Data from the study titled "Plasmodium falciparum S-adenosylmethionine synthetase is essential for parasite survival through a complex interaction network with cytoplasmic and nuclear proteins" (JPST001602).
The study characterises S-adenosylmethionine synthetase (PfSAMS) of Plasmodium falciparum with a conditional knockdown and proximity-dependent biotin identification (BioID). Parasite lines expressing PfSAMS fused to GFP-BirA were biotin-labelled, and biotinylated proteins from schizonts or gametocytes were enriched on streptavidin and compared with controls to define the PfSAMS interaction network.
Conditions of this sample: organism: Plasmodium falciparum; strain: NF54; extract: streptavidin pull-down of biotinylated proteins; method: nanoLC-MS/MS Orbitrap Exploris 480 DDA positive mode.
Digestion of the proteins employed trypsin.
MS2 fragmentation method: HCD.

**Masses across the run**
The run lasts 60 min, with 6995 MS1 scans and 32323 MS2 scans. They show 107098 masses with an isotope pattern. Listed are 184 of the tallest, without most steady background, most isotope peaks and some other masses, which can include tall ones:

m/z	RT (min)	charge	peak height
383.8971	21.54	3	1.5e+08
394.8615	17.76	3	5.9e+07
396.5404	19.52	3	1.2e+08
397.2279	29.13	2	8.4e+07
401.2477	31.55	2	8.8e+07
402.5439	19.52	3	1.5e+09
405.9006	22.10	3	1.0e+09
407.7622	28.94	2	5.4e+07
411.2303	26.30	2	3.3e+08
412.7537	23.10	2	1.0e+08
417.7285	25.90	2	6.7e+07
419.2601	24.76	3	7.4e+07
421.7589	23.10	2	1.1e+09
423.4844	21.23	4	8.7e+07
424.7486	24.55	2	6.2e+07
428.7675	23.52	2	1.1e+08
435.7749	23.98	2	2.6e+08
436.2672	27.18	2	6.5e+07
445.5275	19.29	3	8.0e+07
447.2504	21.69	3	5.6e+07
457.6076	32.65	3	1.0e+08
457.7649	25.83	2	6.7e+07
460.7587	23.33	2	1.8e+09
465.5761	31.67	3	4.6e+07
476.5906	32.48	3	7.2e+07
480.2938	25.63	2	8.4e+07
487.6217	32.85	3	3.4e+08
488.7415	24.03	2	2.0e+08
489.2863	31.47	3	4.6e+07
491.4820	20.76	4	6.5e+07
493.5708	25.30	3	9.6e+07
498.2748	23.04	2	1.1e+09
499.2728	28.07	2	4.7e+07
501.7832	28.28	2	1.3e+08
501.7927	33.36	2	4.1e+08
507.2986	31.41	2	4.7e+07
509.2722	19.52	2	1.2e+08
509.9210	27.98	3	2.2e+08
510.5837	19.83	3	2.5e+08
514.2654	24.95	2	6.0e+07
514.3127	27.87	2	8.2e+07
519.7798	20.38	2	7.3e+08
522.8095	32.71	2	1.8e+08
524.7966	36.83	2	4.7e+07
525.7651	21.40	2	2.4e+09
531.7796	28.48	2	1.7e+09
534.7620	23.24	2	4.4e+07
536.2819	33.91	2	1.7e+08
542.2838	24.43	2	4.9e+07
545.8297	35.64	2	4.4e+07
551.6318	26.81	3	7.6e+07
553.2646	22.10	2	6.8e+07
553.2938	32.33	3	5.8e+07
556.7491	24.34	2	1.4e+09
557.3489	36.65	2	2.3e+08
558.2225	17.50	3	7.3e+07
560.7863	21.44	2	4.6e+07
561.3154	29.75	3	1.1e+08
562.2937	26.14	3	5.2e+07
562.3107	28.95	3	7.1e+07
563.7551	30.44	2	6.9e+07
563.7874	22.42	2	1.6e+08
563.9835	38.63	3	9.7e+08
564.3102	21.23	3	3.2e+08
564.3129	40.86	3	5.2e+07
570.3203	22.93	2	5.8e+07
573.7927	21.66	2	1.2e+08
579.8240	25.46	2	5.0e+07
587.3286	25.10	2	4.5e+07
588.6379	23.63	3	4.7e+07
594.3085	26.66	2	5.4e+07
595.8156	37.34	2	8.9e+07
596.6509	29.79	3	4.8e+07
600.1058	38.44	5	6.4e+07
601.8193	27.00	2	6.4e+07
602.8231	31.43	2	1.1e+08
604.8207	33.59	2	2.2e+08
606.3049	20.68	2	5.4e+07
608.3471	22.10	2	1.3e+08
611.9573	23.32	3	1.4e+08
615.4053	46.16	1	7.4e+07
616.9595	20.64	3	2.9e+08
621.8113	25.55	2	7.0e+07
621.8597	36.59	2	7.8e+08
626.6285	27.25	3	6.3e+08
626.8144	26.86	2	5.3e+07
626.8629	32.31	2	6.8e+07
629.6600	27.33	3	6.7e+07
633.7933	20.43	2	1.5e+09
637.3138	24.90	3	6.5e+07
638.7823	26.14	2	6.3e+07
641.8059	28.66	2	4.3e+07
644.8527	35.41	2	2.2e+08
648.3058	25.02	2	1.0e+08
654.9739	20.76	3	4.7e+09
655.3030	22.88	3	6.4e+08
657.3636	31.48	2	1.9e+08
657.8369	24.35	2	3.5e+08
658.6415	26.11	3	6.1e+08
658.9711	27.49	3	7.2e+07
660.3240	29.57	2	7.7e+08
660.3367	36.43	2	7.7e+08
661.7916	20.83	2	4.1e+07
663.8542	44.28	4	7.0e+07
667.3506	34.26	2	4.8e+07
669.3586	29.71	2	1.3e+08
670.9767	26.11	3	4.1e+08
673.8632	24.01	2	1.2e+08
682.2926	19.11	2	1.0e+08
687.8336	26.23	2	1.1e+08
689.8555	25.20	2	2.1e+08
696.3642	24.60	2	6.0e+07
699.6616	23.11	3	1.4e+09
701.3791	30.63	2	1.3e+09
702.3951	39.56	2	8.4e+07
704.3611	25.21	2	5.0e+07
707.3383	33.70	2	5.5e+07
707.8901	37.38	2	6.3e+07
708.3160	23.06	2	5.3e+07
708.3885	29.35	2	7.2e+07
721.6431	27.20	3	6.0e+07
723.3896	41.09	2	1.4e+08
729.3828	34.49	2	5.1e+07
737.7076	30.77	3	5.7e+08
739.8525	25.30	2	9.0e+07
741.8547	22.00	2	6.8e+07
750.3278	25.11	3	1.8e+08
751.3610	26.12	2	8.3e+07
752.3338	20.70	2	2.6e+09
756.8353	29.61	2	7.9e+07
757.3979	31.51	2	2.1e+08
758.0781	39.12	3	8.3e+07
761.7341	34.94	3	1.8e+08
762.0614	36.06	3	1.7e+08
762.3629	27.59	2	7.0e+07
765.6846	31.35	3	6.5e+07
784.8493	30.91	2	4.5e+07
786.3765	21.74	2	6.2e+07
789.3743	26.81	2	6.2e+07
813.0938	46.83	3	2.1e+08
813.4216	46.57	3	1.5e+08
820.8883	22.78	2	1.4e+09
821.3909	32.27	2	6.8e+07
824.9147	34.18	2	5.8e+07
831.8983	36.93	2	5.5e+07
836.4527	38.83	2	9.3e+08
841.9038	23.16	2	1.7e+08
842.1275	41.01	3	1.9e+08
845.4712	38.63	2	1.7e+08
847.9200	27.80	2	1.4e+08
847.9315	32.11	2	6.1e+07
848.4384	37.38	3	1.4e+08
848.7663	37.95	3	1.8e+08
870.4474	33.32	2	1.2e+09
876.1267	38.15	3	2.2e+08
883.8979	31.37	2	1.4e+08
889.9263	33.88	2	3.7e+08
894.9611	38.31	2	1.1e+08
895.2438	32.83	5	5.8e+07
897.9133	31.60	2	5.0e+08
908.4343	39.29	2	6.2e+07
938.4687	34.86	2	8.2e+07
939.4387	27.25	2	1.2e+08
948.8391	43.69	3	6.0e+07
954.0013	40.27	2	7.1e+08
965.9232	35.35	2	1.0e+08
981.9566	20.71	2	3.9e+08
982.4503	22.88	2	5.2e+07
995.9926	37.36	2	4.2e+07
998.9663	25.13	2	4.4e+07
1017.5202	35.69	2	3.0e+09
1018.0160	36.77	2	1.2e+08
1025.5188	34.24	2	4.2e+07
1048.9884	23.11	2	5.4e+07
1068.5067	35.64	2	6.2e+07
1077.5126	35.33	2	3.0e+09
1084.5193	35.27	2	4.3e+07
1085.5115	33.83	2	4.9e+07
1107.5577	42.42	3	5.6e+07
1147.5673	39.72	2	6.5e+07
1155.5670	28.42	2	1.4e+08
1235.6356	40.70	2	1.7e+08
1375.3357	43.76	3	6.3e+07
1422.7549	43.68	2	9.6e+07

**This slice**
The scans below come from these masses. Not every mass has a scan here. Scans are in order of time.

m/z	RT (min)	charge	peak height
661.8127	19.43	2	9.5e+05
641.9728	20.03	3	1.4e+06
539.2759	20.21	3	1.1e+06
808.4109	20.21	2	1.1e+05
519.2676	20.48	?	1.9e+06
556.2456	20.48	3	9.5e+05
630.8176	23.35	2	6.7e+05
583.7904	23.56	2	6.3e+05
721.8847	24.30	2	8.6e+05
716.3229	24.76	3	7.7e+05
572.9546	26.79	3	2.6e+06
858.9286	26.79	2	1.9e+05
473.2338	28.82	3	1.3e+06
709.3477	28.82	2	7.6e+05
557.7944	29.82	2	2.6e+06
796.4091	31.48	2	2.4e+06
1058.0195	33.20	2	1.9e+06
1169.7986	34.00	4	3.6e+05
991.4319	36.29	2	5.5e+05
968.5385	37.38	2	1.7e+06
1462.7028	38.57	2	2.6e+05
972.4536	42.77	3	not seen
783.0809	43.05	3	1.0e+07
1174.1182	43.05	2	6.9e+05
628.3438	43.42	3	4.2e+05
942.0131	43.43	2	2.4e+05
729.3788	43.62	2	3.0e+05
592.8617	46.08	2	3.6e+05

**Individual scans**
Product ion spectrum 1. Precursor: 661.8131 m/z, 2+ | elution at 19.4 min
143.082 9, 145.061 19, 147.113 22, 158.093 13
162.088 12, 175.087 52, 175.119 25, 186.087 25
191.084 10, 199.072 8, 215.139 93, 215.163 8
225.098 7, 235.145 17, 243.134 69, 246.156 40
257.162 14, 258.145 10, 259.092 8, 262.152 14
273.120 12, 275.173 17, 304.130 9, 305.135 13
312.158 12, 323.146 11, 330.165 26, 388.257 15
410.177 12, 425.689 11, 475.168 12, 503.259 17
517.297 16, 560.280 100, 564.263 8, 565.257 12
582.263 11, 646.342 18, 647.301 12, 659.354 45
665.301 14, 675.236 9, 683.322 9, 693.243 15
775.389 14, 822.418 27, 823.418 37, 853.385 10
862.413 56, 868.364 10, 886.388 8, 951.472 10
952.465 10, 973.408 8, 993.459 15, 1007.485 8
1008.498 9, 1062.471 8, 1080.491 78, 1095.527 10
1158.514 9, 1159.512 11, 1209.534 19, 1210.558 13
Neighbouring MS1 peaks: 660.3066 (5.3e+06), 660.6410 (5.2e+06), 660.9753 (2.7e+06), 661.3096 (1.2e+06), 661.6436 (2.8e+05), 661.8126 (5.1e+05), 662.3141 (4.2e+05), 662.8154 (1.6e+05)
Matched peaks: 147.113 y1; 215.139 a2; 243.134 b2; 257.162 y2-H2O; 258.145 y2-NH3; 275.173 y2; 312.158 b3-H2O; 330.165 b3; 388.257 y3; 475.168 internal SEEE; 517.297 y4; 646.342 y5; 775.389 y6; 862.413 y7; 993.459 y8; 1062.471 y9-H2O; 1080.491 y9; 1158.514 b10-H2O; 1159.512 b10-H2O isotope; 1209.534 y10
Proposed peptide: IESMSEEEIQK
Estimated confidence: almost certain

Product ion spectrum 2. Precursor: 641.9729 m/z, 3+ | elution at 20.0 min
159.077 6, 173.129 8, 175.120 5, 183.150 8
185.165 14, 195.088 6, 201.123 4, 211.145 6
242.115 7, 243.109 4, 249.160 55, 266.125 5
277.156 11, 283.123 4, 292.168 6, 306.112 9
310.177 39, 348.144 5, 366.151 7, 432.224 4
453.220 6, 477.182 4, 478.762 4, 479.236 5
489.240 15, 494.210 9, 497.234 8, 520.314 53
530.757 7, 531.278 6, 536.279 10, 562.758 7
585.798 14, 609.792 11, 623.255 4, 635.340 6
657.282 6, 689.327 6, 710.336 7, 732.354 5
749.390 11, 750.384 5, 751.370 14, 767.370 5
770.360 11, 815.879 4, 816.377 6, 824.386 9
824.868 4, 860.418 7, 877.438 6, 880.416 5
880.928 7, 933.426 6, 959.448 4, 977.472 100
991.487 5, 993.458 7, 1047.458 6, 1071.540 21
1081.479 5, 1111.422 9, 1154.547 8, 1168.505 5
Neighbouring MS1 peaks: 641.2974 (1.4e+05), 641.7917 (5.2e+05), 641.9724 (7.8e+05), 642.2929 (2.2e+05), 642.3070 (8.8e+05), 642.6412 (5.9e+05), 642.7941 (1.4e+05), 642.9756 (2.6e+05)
Matched peaks: 249.160 a2; 277.156 b2; 292.168 y2-H2O; 310.177 y2; 366.151 internal NNH; 479.236 internal LNNH; 494.210 internal NNHQ; 520.314 y4; 635.340 y5; 710.336 y11(2+); 732.354 y6-NH3; 749.390 y6; 767.370 y12(2+); 770.360 b6; 815.879 y13-NH3(2+); 816.377 y13-NH3(2+) isotope; 824.386 y13(2+); 860.418 y7-NH3; 877.438 y7; 880.928 y14(2+); 933.426 b7; 991.487 y8; 1047.458 b8; 1154.547 y9
Proposed peptide: YLNNHQYNQNDPIYK
Estimated confidence: almost certain

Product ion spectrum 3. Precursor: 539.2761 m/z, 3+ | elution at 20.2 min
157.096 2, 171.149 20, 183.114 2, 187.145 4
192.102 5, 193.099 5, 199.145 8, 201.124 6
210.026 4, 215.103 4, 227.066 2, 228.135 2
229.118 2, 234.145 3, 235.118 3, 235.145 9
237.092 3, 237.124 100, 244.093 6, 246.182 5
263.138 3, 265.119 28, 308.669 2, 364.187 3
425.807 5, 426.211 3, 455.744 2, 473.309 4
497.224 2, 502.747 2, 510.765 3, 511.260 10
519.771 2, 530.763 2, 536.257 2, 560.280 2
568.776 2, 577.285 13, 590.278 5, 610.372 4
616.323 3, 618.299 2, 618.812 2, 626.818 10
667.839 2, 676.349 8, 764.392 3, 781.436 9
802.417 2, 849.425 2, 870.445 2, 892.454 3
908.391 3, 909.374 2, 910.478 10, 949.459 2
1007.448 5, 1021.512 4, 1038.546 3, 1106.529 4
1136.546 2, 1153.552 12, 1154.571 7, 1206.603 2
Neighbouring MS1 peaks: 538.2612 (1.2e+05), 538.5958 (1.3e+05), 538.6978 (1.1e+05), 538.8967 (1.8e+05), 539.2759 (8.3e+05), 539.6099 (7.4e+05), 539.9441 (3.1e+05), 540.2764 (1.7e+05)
Matched peaks: 171.149 internal VV-CO; 199.145 internal VV; 215.103 internal VD; 228.135 internal NL; 235.145 internal YV-CO; 237.124 a2; 244.093 internal DQ; 246.182 y2; 263.138 internal YV; 265.119 b2; 364.187 b3; 455.744 y8(2+); 473.309 y4; 510.765 y9-H2O(2+); 511.260 y9-NH3(2+); 519.771 y9(2+); 560.280 b5-H2O; 568.776 y10-NH3(2+); 577.285 y10(2+); 610.372 y5; 618.299 y11-NH3(2+); 626.818 y11(2+); 667.839 y12-NH3(2+); 676.349 y12(2+); 781.436 y7; 892.454 y8-H2O; 910.478 y8; 1021.512 y9-NH3; 1038.546 y9; 1136.546 y10-NH3; 1153.552 y10
Proposed peptide: TYVVDQEGNHNLVK
Estimated confidence: almost certain

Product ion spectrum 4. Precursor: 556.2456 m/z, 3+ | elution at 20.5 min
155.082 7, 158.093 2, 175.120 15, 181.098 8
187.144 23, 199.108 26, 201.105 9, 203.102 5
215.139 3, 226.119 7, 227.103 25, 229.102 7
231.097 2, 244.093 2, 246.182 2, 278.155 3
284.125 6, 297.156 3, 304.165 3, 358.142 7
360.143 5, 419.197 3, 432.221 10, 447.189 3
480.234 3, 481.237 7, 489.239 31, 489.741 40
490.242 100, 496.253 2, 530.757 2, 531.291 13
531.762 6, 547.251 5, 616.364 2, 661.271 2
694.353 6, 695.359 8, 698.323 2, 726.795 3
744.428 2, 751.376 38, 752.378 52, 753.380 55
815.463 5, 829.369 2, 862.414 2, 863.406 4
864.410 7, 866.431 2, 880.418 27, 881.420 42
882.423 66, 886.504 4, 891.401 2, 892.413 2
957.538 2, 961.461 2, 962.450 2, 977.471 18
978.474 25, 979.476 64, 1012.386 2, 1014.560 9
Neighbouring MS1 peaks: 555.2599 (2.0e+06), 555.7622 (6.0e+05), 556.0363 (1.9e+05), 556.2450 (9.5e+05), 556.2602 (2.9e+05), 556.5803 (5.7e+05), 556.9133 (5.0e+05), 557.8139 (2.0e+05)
Matched peaks: none
Proposed peptide: unknown

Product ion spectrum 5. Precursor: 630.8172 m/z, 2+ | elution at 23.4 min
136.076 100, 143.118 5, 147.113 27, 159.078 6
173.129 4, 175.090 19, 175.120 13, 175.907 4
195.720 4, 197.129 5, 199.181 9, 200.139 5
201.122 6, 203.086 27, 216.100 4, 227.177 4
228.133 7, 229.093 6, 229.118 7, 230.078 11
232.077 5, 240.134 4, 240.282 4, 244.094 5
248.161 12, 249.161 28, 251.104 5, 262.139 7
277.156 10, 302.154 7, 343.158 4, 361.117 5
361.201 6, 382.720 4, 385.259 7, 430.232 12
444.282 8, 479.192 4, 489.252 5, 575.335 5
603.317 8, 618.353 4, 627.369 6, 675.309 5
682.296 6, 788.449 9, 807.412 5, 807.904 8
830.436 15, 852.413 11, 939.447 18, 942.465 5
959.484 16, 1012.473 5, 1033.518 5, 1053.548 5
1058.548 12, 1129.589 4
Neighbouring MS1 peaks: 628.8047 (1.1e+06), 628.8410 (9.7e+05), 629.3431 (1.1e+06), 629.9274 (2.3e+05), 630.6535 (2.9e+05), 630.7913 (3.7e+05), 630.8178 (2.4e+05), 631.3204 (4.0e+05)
Matched peaks: 147.113 y1; 175.090 a2; 203.086 b2; 262.139 y2; 302.154 b3; 603.317 y5; 830.436 y7; 942.465 y8-NH3; 959.484 y8; 1058.548 y9; 1129.589 y10
Proposed peptide: MAVENINNIDK
Estimated confidence: almost certain

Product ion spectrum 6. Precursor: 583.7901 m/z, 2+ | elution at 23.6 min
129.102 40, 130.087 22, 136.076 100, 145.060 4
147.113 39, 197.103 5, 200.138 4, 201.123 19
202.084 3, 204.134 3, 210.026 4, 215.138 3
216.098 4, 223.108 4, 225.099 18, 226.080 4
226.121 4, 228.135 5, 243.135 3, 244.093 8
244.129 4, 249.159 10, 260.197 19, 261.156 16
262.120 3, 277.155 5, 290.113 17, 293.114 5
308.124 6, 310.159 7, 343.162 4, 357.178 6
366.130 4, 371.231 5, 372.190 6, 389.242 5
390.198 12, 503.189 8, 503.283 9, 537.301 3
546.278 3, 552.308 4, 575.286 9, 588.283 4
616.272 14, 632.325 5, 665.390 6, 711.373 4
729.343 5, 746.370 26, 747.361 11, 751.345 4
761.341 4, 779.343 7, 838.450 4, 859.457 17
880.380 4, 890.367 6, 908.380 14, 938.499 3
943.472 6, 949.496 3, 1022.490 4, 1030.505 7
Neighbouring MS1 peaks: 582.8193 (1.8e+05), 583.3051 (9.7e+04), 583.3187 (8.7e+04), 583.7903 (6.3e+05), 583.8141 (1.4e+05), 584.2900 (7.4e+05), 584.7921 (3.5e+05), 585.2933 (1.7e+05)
Matched peaks: 129.102 y1-H2O; 130.087 y1-NH3; 136.076 immonium Y; 145.060 b2; 147.113 y1; 200.138 internal LN-CO; 215.138 internal EI-CO; 216.098 internal NE-CO; 228.135 internal LN; 243.135 internal EI; 244.093 internal NE; 244.129 y2-NH3; 249.159 internal YL-CO; 261.156 y2; 277.155 internal YL; 290.113 b3-H2O; 308.124 b3; 357.178 internal LNE; 372.190 y3-H2O; 390.198 y3; 503.283 y4; 546.278 y9-H2O(2+); 632.325 y5; 729.343 y6-NH3; 746.370 y6; 859.457 y7
Proposed peptide: GSYLNEIENK
Estimated confidence: almost certain

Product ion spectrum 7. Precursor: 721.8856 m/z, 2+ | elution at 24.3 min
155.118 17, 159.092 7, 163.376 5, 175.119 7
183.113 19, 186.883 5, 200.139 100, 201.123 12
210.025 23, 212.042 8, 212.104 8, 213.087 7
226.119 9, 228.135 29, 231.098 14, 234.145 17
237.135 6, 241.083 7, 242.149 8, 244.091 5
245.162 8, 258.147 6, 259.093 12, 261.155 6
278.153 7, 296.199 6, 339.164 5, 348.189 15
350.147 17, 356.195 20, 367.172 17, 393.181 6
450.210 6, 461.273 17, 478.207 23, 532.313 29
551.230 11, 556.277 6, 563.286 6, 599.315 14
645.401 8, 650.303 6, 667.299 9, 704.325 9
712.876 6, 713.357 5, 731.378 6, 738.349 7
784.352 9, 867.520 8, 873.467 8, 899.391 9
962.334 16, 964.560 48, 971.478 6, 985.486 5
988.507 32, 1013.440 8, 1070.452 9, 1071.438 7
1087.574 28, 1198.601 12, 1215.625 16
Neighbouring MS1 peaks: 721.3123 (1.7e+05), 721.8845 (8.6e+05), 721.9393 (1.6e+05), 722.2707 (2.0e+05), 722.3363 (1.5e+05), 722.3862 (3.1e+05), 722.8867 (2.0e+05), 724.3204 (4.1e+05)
Matched peaks: 200.139 a2; 228.135 b2; 234.145 y2; 242.149 internal IQ; 339.164 b3-NH3; 348.189 y3; 356.195 b3; 461.273 y4; 532.313 y5; 599.315 y11-H2O(2+); 645.401 y6; 667.299 b6-NH3; 712.876 parent-H2O(2+); 873.467 y8; 971.478 y9-NH3; 988.507 y9; 1087.574 y10; 1198.601 y11-NH3; 1215.625 y11
Proposed peptide: NIQVDNNIALNSK
Estimated confidence: almost certain

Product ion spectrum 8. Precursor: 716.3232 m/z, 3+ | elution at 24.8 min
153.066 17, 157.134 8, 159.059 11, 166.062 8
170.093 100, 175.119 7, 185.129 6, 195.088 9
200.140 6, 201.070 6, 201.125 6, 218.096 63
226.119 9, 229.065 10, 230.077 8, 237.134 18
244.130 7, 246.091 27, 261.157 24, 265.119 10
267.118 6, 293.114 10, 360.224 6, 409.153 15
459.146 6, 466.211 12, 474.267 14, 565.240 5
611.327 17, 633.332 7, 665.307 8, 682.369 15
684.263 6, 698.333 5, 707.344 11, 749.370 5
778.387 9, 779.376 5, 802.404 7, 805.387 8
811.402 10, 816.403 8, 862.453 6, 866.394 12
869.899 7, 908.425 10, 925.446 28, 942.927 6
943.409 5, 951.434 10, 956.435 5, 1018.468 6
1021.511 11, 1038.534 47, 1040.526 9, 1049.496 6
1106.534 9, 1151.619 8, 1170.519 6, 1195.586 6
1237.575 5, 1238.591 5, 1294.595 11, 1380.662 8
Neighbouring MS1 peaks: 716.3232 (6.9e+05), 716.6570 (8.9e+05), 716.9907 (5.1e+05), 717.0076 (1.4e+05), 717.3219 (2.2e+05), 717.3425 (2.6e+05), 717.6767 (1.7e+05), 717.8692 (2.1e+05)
Matched peaks: 218.096 a2; 229.065 b2-NH3; 230.077 internal DN; 244.130 y2-NH3; 246.091 b2; 261.157 y2; 265.119 internal YE-CO; 293.114 internal YE; 360.224 y3; 409.153 b3; 459.146 internal DNDN; 474.267 y4; 611.327 y5; 633.332 y11(2+); 682.369 y6; 805.387 y14(2+); 811.402 y7; 869.899 y15(2+); 908.425 y8-NH3; 925.446 y8; 942.927 y16-NH3(2+); 951.434 y16(2+); 1021.511 y9-NH3; 1038.534 y9; 1151.619 y10
Proposed peptide: NMYEDNDNILNEAHNVNK
Estimated confidence: almost certain

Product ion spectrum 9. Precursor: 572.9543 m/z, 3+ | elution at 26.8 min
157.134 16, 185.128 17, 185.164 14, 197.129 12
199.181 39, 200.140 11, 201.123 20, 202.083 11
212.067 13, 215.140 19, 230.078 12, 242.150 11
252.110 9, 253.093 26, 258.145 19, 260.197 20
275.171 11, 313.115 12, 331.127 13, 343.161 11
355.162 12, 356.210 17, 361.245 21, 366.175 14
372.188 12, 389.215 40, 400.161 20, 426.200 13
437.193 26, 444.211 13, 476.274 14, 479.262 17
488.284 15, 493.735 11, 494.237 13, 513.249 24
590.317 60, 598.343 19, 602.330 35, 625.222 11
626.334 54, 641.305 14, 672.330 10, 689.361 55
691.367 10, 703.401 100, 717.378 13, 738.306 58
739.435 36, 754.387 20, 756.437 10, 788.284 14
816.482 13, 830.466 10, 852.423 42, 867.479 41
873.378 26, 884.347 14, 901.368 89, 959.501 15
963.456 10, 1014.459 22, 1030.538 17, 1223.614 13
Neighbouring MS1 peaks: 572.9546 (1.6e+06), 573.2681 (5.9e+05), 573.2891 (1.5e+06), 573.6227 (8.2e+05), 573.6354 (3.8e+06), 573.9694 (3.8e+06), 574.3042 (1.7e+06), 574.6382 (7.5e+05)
Matched peaks: 215.140 a2; 260.197 y2; 313.115 internal NDT-H2O; 331.127 internal NDT; 343.161 internal LND; 361.245 y3; 444.211 internal LNDT; 476.274 y4; 494.237 b4; 590.317 y5; 672.330 y11-NH3(2+); 703.401 y6; 738.306 b6; 816.482 y7; 873.378 a7; 884.347 b7-NH3; 901.368 b7; 1014.459 b8; 1223.614 y10
Proposed peptide: IENHEDYILNDTLK
Estimated confidence: almost certain
Looks chimeric with: IIDHFLQYSNVNQK, charge 3, m/z 573.64; its peaks: 275.171 y2; 389.215 y3; 479.262 b4; 488.284 y4; 602.330 y5; 626.334 b5; 689.361 y6; 852.423 y7; 867.479 b7; 1030.538 b8

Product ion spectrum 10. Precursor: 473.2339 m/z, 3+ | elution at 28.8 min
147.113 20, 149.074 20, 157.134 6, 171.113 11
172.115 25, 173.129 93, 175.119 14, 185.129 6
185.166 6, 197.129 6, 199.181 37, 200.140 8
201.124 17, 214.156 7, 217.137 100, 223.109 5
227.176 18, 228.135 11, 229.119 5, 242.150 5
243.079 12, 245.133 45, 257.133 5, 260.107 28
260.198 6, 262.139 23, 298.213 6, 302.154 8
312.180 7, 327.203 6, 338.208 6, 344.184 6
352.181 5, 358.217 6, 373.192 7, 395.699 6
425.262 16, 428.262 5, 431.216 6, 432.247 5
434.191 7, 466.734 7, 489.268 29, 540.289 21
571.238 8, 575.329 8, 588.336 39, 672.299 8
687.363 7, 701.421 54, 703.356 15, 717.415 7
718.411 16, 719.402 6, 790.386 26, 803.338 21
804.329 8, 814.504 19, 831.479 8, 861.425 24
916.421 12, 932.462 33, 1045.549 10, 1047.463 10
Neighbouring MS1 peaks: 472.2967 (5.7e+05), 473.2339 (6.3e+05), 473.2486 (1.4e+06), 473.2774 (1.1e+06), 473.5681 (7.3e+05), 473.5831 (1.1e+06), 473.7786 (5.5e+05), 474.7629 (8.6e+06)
Matched peaks: 147.113 y1; 173.129 a2; 201.124 b2; 262.139 y2; 302.154 internal GIM; 358.217 internal IMI; 434.191 y4; 672.299 y6; 803.338 y7; 916.421 y8; 1047.463 y9
Proposed peptide: SIGIMIMTHGDDK
Estimated confidence: almost certain
Looks chimeric with: MQLLAASYDLHR, charge 3, m/z 473.25; its peaks: 175.119 y1; 260.107 b2; 312.180 y2; 373.192 b3; 425.262 y3; 540.289 y4; 703.356 y5; 790.386 y6; 861.425 y7; 932.462 y8; 1045.549 y9

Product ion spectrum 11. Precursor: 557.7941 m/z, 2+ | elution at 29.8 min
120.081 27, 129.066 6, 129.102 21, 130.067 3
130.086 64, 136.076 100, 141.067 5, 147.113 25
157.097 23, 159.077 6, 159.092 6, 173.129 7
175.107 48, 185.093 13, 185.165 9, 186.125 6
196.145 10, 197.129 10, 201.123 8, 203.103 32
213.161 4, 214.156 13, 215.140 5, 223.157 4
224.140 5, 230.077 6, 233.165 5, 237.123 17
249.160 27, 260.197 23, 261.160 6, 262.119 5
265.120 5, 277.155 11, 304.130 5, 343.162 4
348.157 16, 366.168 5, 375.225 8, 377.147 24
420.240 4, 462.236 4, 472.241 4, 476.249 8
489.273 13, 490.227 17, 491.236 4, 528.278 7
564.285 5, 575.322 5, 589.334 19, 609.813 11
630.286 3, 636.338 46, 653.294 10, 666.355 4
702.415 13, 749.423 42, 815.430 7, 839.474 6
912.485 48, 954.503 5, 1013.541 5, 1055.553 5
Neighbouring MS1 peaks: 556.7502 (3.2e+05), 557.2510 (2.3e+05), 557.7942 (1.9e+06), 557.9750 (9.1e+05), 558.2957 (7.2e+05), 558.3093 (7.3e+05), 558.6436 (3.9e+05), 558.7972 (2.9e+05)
Matched peaks: 120.081 immonium F; 129.102 y1-H2O; 130.086 y1-NH3; 136.076 immonium Y; 147.113 y1; 175.107 a2; 185.093 b2-H2O; 203.103 b2; 230.077 internal ND; 233.165 internal LF-CO; 237.123 internal TY-CO; 249.160 internal YL-CO; 260.197 y2; 261.160 internal LF; 262.119 internal FN; 265.120 internal TY; 277.155 internal YL; 343.162 internal NDI; 348.157 b3-H2O; 366.168 b3; 375.225 y3; 377.147 internal FND; 472.241 y4-NH3; 489.273 y4; 636.338 y5; 749.423 y6; 912.485 y7; 1013.541 y8
Proposed peptide: TTYLFNDIK
Estimated confidence: almost certain
Looks chimeric with: QIVLYTDHIITAER, charge 3, m/z 557.98; its peaks: 476.249 y4; 589.334 y5; 702.415 y6; 839.474 y7; 954.503 y8; 1055.553 y9

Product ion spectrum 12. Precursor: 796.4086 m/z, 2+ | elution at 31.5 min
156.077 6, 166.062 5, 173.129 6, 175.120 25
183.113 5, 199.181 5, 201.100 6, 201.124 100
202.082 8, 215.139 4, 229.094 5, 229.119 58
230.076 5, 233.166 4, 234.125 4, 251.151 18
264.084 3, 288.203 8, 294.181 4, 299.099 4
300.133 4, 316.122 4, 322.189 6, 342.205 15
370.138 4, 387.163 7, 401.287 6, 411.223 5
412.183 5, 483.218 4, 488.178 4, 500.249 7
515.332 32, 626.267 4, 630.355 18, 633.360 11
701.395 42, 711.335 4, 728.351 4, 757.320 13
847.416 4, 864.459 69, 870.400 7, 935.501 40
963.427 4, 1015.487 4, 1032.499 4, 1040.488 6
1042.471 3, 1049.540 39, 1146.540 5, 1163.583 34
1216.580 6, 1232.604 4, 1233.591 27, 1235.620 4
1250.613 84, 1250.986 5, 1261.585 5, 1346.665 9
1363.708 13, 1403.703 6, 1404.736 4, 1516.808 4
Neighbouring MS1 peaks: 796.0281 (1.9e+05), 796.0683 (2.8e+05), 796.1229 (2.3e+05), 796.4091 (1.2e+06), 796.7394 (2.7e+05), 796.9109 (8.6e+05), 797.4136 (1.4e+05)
Matched peaks: 175.120 y1; 201.100 internal NN-CO; 201.124 a2; 202.082 internal SN; 229.094 internal NN; 229.119 b2; 230.076 internal DN; 288.203 y2; 300.133 internal NNA; 342.205 b3; 387.163 internal SNNA; 401.287 y3; 411.223 b4-H2O; 515.332 y4; 630.355 y5; 701.395 y6; 711.335 b7-NH3; 728.351 b7; 864.459 y7; 935.501 y8; 1049.540 y9; 1163.583 y10; 1232.604 y11-H2O; 1233.591 y11-NH3; 1250.613 y11; 1346.665 y12-NH3; 1363.708 y12
Proposed peptide: DIISNNAYADNLIR
Estimated confidence: almost certain

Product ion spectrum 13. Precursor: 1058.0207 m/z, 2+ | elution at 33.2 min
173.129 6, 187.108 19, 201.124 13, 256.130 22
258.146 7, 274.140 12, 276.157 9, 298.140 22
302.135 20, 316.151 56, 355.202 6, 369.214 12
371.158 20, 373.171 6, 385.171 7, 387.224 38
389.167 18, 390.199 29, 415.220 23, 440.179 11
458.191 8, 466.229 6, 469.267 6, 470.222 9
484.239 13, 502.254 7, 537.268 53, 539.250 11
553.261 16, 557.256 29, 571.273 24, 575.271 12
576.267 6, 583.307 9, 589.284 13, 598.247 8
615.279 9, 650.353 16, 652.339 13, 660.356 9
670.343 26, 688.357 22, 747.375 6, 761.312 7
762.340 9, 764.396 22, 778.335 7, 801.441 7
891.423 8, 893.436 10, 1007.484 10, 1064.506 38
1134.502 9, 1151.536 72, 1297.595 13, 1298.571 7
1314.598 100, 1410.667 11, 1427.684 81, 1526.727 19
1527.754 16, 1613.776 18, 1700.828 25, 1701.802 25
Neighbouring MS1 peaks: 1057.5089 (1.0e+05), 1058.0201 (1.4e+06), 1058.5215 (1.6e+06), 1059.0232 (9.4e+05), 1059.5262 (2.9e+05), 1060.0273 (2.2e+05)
Matched peaks: 173.129 a2; 187.108 internal VS; 201.124 b2; 256.130 internal VSS-H2O; 258.146 y2-H2O; 274.140 internal VSS; 276.157 y2; 298.140 b3-H2O; 302.135 internal SDV; 316.151 b3; 373.171 y3-NH3; 387.224 a4; 389.167 internal SDVS; 390.199 y3; 415.220 b4; 484.239 b5-H2O; 502.254 b5; 537.268 y4; 571.273 b6-H2O; 576.267 y10(2+); 589.284 b6; 650.353 y5; 660.356 a7; 670.343 b7-H2O; 688.357 b7; 747.375 y6-NH3; 764.396 y6; 801.441 b8; 893.436 y7; 1007.484 y8; 1064.506 y9; 1134.502 y10-NH3; 1151.536 y10; 1314.598 y11; 1410.667 y12-NH3; 1427.684 y12; 1613.776 y14; 1700.828 y15
Proposed peptide: ISDVSSVIYSGNENIFNEK
Estimated confidence: almost certain

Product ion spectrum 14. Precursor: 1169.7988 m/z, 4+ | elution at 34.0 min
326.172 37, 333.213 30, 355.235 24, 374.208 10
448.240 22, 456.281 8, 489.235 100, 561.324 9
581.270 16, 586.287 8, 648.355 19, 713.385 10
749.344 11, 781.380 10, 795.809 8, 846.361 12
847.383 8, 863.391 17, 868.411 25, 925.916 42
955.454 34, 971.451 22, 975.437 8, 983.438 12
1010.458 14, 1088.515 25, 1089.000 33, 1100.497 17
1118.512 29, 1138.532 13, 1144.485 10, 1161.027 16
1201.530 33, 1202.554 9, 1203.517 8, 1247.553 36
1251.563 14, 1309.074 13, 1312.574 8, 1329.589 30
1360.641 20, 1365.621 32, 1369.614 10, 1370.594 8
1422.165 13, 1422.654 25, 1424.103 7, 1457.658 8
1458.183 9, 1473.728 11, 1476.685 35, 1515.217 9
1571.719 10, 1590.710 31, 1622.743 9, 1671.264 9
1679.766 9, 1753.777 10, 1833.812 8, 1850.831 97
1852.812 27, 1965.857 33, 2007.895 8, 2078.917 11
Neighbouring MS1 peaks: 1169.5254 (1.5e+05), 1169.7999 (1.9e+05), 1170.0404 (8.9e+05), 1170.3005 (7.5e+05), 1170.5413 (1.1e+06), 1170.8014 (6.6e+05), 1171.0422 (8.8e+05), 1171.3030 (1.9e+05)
Matched peaks: 355.235 b3; 456.281 b4; 581.270 y4; 713.385 b6; 781.380 y6; 868.411 y7; 955.454 y8; 1100.497 y9-H2O; 1118.512 y9; 1247.553 y10; 1251.563 y21(2+); 1309.074 y22(2+); 1360.641 y11; 1365.621 b24(2+); 1422.165 y24(2+); 1457.658 y25(2+); 1473.728 y12; 1571.719 y27(2+); 1671.264 y29-NH3(2+); 1679.766 y29(2+)
Proposed peptide: IIQTQETYNNIDTNNAIIDSEAMHKDDDIIEYSSSLYENR
Estimated confidence: highly likely

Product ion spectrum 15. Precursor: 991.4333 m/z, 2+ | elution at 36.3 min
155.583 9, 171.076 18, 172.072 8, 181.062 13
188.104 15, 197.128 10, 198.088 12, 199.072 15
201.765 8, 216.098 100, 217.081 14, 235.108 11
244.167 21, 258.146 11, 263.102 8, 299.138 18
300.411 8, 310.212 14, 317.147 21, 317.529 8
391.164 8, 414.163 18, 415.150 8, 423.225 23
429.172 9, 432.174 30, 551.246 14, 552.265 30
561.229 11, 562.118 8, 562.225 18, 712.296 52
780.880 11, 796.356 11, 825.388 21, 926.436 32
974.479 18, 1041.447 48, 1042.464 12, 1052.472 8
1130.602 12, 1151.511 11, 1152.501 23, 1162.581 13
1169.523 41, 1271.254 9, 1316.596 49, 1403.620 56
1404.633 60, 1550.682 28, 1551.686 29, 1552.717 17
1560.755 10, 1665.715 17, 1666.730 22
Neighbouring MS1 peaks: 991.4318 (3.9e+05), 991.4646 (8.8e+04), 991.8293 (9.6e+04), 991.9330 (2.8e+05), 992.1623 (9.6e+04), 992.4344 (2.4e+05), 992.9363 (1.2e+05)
Matched peaks: 188.104 a2; 198.088 b2-H2O; 199.072 b2-NH3; 216.098 b2; 217.081 internal TD; 235.108 internal FS; 258.146 y2-H2O; 263.102 internal DF; 299.138 b3-H2O; 317.147 b3; 391.164 internal FQD; 414.163 b4-H2O; 415.150 b4-NH3; 423.225 y3; 432.174 b4; 552.265 y4; 561.229 b5-H2O; 562.225 b5-NH3; 712.296 y5; 825.388 y6; 926.436 y7; 1041.447 y8; 1151.511 y9-H2O; 1152.501 y9-NH3; 1169.523 y9; 1316.596 y10; 1403.620 y11; 1404.633 y11 isotope; 1550.682 y12; 1551.686 y12 isotope; 1665.715 y13; 1666.730 y13 isotope
Proposed peptide: TNTDFSFQDTLC(cam)EFEK
Estimated confidence: almost certain

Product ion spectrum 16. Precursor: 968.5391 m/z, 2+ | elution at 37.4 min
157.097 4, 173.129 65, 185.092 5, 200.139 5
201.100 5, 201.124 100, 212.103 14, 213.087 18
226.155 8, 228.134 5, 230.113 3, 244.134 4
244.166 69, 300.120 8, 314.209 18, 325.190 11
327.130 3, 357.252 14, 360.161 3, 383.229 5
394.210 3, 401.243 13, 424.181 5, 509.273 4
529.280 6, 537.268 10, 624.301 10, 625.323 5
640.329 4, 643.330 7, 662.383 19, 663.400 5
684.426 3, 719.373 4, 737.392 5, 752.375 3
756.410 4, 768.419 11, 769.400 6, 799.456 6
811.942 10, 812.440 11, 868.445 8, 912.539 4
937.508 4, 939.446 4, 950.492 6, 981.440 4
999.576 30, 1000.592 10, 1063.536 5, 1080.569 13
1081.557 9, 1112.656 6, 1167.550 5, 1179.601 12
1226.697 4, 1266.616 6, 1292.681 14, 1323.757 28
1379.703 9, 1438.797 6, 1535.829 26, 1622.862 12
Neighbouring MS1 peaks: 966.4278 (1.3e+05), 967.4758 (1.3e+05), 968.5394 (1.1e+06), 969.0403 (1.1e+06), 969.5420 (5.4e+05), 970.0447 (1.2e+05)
Matched peaks: 157.097 internal SP-CO; 173.129 a2; 185.092 internal SP; 200.139 internal NI-CO; 201.124 b2; 212.103 internal PN; 213.087 internal PD; 226.155 y2-H2O; 228.134 internal NI; 244.166 y2; 300.120 internal SPD; 314.209 b3; 325.190 internal PNI; 327.130 internal DPN; 357.252 y3; 383.229 b4-H2O; 401.243 b4; 424.181 internal PDPN; 537.268 internal PDPNI; 624.301 internal PDPNIS; 640.329 internal PNISID; 662.383 y12(2+); 684.426 y6; 768.419 y14(2+); 799.456 y7; 811.942 y15(2+); 812.440 y15(2+) isotope; 912.539 y8; 937.508 b9; 999.576 y9; 1112.656 y10; 1226.697 y11; 1323.757 y12; 1438.797 y13; 1535.829 y14; 1622.862 y15
Proposed peptide: TVISPDPNISIDEVVIPK
Estimated confidence: almost certain

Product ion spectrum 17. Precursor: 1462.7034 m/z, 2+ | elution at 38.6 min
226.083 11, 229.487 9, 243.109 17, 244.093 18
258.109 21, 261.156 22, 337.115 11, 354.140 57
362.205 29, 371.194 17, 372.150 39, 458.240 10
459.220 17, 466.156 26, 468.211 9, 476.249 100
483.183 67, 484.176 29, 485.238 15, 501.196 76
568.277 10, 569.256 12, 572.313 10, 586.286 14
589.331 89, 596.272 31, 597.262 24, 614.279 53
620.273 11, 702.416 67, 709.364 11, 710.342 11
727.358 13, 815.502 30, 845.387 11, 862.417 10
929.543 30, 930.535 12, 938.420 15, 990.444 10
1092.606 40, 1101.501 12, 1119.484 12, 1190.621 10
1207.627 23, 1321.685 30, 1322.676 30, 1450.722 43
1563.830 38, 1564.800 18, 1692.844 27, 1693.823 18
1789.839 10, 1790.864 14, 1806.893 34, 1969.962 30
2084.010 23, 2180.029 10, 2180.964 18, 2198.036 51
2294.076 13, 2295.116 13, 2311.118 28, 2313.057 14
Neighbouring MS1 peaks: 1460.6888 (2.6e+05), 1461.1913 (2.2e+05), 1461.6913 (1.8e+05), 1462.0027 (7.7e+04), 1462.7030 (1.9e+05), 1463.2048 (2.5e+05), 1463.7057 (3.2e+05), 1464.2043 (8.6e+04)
Matched peaks: 226.083 b2-H2O; 243.109 internal NQ; 244.093 b2; 258.109 internal QE; 261.156 y2; 354.140 b3-H2O; 362.205 y3; 371.194 internal QEI; 372.150 b3; 458.240 y4-H2O; 459.220 y4-NH3; 476.249 y4; 483.183 b4-H2O; 484.176 b4-NH3; 485.238 internal NQEI; 501.196 b4; 572.313 y5-NH3; 586.286 a5; 589.331 y5; 596.272 b5-H2O; 597.262 b5-NH3; 614.279 b5; 702.416 y6; 710.342 b6-NH3; 727.358 b6; 815.502 y7; 929.543 y8; 938.420 b8-NH3; 1092.606 y9; 1101.501 b9-NH3; 1190.621 y10-NH3; 1207.627 y10; 1321.685 y11; 1450.722 y12; 1692.844 y14; 1806.893 y15; 1969.962 y16; 2084.010 y17; 2180.029 y18-H2O; 2198.036 y18; 2294.076 y19-NH3; 2311.118 y19
Proposed peptide: ENQEIINNYNELENDYNLLLNTNK
Estimated confidence: almost certain

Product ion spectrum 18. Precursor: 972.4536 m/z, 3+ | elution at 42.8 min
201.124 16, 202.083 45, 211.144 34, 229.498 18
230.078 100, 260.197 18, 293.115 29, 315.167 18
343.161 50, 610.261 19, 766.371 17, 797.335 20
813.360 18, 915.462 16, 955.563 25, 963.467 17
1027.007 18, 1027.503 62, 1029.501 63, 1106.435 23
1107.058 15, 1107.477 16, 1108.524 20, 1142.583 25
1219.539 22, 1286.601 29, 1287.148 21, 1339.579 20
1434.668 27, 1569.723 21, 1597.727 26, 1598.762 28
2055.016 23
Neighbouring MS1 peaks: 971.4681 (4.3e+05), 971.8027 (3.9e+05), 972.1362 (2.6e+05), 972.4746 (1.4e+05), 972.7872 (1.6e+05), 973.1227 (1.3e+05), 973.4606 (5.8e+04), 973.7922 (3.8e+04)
Matched peaks: 202.083 a2; 230.078 b2; 260.197 y2; 293.115 internal YE; 610.261 b10(2+); 797.335 b13-NH3(2+); 915.462 y7; 1027.007 y16(2+); 1029.501 y8; 1106.435 b9; 1142.583 y9; 1219.539 b10; 1434.668 y11; 1597.727 y12
Proposed peptide: NDKFNDEENLVYEYINNYTNYLK
Estimated confidence: highly likely

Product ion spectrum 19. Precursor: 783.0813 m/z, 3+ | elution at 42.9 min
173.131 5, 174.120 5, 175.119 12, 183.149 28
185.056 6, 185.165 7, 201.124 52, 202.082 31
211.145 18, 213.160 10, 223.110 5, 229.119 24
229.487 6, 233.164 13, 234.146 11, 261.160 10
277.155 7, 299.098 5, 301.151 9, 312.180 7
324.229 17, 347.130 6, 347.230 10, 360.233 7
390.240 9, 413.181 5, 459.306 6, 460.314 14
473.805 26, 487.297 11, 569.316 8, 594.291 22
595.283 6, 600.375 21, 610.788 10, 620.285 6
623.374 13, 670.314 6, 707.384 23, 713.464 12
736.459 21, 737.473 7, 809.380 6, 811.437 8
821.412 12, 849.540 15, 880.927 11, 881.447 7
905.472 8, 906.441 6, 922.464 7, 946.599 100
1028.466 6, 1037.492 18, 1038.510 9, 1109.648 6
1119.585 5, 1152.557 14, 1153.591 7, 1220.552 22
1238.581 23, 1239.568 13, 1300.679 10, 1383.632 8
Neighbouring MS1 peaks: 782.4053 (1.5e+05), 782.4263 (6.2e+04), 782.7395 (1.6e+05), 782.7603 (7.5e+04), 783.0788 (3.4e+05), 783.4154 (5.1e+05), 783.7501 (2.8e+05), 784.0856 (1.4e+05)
Matched peaks: 174.120 y3(2+); 183.149 internal PL-CO; 185.165 internal IV-CO; 201.124 a2; 202.082 internal NS; 211.145 internal PL; 213.160 internal IV; 229.119 b2; 234.146 y2; 277.155 internal LY; 324.229 internal PLL; 347.230 y3; 390.240 internal LLY; 460.314 y4; 473.805 y8(2+); 487.297 internal YPLL; 594.291 b5; 600.375 internal PLLYL; 610.788 b11-H2O(2+); 623.374 y5; 707.384 b6; 713.464 internal PLLYLL; 736.459 y6; 821.412 b7; 849.540 y7; 922.464 b8; 946.599 y8; 1037.492 b9; 1109.648 y9; 1220.552 b11-H2O; 1238.581 b11; 1383.632 b12-H2O
Proposed peptide: DIVEHINTDNSYPLLYLLSK
Estimated confidence: almost certain

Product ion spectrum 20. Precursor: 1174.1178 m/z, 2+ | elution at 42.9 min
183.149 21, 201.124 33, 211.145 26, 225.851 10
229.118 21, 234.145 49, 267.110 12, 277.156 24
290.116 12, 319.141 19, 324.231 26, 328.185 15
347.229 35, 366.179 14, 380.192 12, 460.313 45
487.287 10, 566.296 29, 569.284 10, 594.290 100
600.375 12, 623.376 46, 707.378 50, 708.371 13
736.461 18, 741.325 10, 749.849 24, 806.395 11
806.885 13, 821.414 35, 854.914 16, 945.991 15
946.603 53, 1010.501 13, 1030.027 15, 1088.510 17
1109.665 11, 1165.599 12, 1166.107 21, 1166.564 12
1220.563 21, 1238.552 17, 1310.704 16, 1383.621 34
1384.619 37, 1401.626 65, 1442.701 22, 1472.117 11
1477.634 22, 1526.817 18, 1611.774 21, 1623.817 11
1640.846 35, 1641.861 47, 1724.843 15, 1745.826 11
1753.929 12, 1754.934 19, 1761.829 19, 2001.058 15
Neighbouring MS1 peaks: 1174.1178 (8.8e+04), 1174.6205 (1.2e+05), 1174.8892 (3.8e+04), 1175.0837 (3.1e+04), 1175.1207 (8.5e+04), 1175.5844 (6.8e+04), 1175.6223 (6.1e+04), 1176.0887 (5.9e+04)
The same neutral mass as scan 19, in a different charge state and at about the same time. Shared peaks include scan 19's b7, y2, y3, y4, y5, y6, y8 and y9.
Matched peaks: 183.149 internal PL-CO; 201.124 a2; 211.145 internal PL; 229.118 b2; 234.145 y2; 267.110 internal EH; 277.156 internal LY; 324.231 internal PLL; 328.185 b3; 347.229 y3; 366.179 internal VEH; 380.192 internal EHI; 460.313 y4; 566.296 a5; 594.290 b5; 600.375 internal PLLYL; 623.376 y5; 707.378 b6; 736.461 y6; 741.325 b13-NH3(2+); 749.849 b13(2+); 806.395 b14(2+); 821.414 b7; 945.991 y16(2+); 946.603 y8; 1109.665 y9; 1165.599 parent-NH3(2+); 1166.107 parent-NH3(2+) isotope; 1220.563 b11-H2O; 1238.552 b11; 1383.621 b12-H2O; 1384.619 b12-NH3; 1401.626 b12; 1526.817 y13; 1611.774 b14; 1623.817 y14-NH3; 1640.846 y14; 1641.861 y14 isotope; 1724.843 b15; 1753.929 y15; 1754.934 y15 isotope
Proposed peptide: DIVEHINTDNSYPLLYLLSK
Estimated confidence: almost certain

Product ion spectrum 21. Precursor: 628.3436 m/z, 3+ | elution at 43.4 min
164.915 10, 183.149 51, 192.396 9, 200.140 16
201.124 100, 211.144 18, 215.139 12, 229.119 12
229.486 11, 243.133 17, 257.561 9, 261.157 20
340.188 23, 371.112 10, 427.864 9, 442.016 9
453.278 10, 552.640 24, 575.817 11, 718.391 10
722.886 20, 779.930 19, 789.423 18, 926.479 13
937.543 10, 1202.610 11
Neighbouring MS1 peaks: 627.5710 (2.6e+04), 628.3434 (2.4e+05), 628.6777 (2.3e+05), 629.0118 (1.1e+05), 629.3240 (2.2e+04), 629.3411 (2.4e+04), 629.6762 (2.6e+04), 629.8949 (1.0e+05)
Matched peaks: 201.124 a2; 229.119 b2; 261.157 y2; 340.188 internal PIE; 718.391 y6; 722.886 y12(2+); 789.423 y7; 926.479 y8
Proposed peptide: DIPIEIYLHAVNIMNK
Estimated confidence: highly likely

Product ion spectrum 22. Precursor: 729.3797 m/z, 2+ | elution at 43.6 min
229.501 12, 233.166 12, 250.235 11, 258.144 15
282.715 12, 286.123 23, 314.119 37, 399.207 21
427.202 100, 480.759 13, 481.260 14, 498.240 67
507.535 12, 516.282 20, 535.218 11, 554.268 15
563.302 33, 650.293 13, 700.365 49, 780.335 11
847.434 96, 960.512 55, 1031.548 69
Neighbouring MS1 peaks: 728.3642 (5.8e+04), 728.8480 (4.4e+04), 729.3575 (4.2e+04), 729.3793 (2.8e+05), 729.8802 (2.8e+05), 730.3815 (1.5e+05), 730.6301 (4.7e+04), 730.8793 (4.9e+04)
Matched peaks: 258.144 y2-H2O; 286.123 a3; 314.119 b3; 399.207 a4; 427.202 b4; 480.759 y8(2+); 481.260 y8(2+) isotope; 498.240 b5; 516.282 y9(2+); 563.302 y5; 700.365 y6; 847.434 y7; 960.512 y8; 1031.548 y9
Proposed peptide: C(pyrocam)GILAIFHSSIEK
Estimated confidence: more likely than not

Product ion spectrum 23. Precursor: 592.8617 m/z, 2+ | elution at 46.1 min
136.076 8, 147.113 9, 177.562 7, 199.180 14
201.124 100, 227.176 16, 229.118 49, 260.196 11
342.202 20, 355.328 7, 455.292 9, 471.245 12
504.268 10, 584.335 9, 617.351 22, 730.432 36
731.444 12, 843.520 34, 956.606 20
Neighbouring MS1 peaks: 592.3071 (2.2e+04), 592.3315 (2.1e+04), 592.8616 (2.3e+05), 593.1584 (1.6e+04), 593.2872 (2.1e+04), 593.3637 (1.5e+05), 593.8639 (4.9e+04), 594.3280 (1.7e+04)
Matched peaks: 147.113 y1; 199.180 internal IL-CO; 201.124 a2; 227.176 internal IL; 229.118 b2; 260.196 y2; 342.202 b3; 455.292 b4; 471.245 internal LLED; 504.268 y4; 617.351 y5; 730.432 y6; 843.520 y7; 956.606 y8
Proposed peptide: DILLLLEDIK
Estimated confidence: almost certain

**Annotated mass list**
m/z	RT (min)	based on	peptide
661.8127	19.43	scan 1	IESMSEEEIQK
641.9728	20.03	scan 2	YLNNHQYNQNDPIYK
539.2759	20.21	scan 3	TYVVDQEGNHNLVK
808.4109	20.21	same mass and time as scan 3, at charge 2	TYVVDQEGNHNLVK
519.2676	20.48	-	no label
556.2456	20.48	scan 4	no label
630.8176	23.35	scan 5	MAVENINNIDK
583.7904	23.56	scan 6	GSYLNEIENK
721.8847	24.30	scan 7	NIQVDNNIALNSK
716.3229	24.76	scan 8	NMYEDNDNILNEAHNVNK
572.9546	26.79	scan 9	IENHEDYILNDTLK
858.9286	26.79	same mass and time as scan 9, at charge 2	IENHEDYILNDTLK
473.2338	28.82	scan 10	SIGIMIMTHGDDK
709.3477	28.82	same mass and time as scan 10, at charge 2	SIGIMIMTHGDDK
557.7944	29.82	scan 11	TTYLFNDIK
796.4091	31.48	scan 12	DIISNNAYADNLIR
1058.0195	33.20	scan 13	ISDVSSVIYSGNENIFNEK
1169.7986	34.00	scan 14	IIQTQETYNNIDTNNAIIDSEAMHKDDDIIEYSSSLYENR
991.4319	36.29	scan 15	TNTDFSFQDTLC(cam)EFEK
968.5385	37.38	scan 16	TVISPDPNISIDEVVIPK
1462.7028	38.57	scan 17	ENQEIINNYNELENDYNLLLNTNK
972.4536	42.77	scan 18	NDKFNDEENLVYEYINNYTNYLK
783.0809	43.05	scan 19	DIVEHINTDNSYPLLYLLSK
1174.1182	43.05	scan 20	DIVEHINTDNSYPLLYLLSK
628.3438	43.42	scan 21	DIPIEIYLHAVNIMNK
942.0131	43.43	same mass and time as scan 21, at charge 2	DIPIEIYLHAVNIMNK
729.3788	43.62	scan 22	C(pyrocam)GILAIFHSSIEK (uncertain)
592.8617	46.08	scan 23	DILLLLEDIK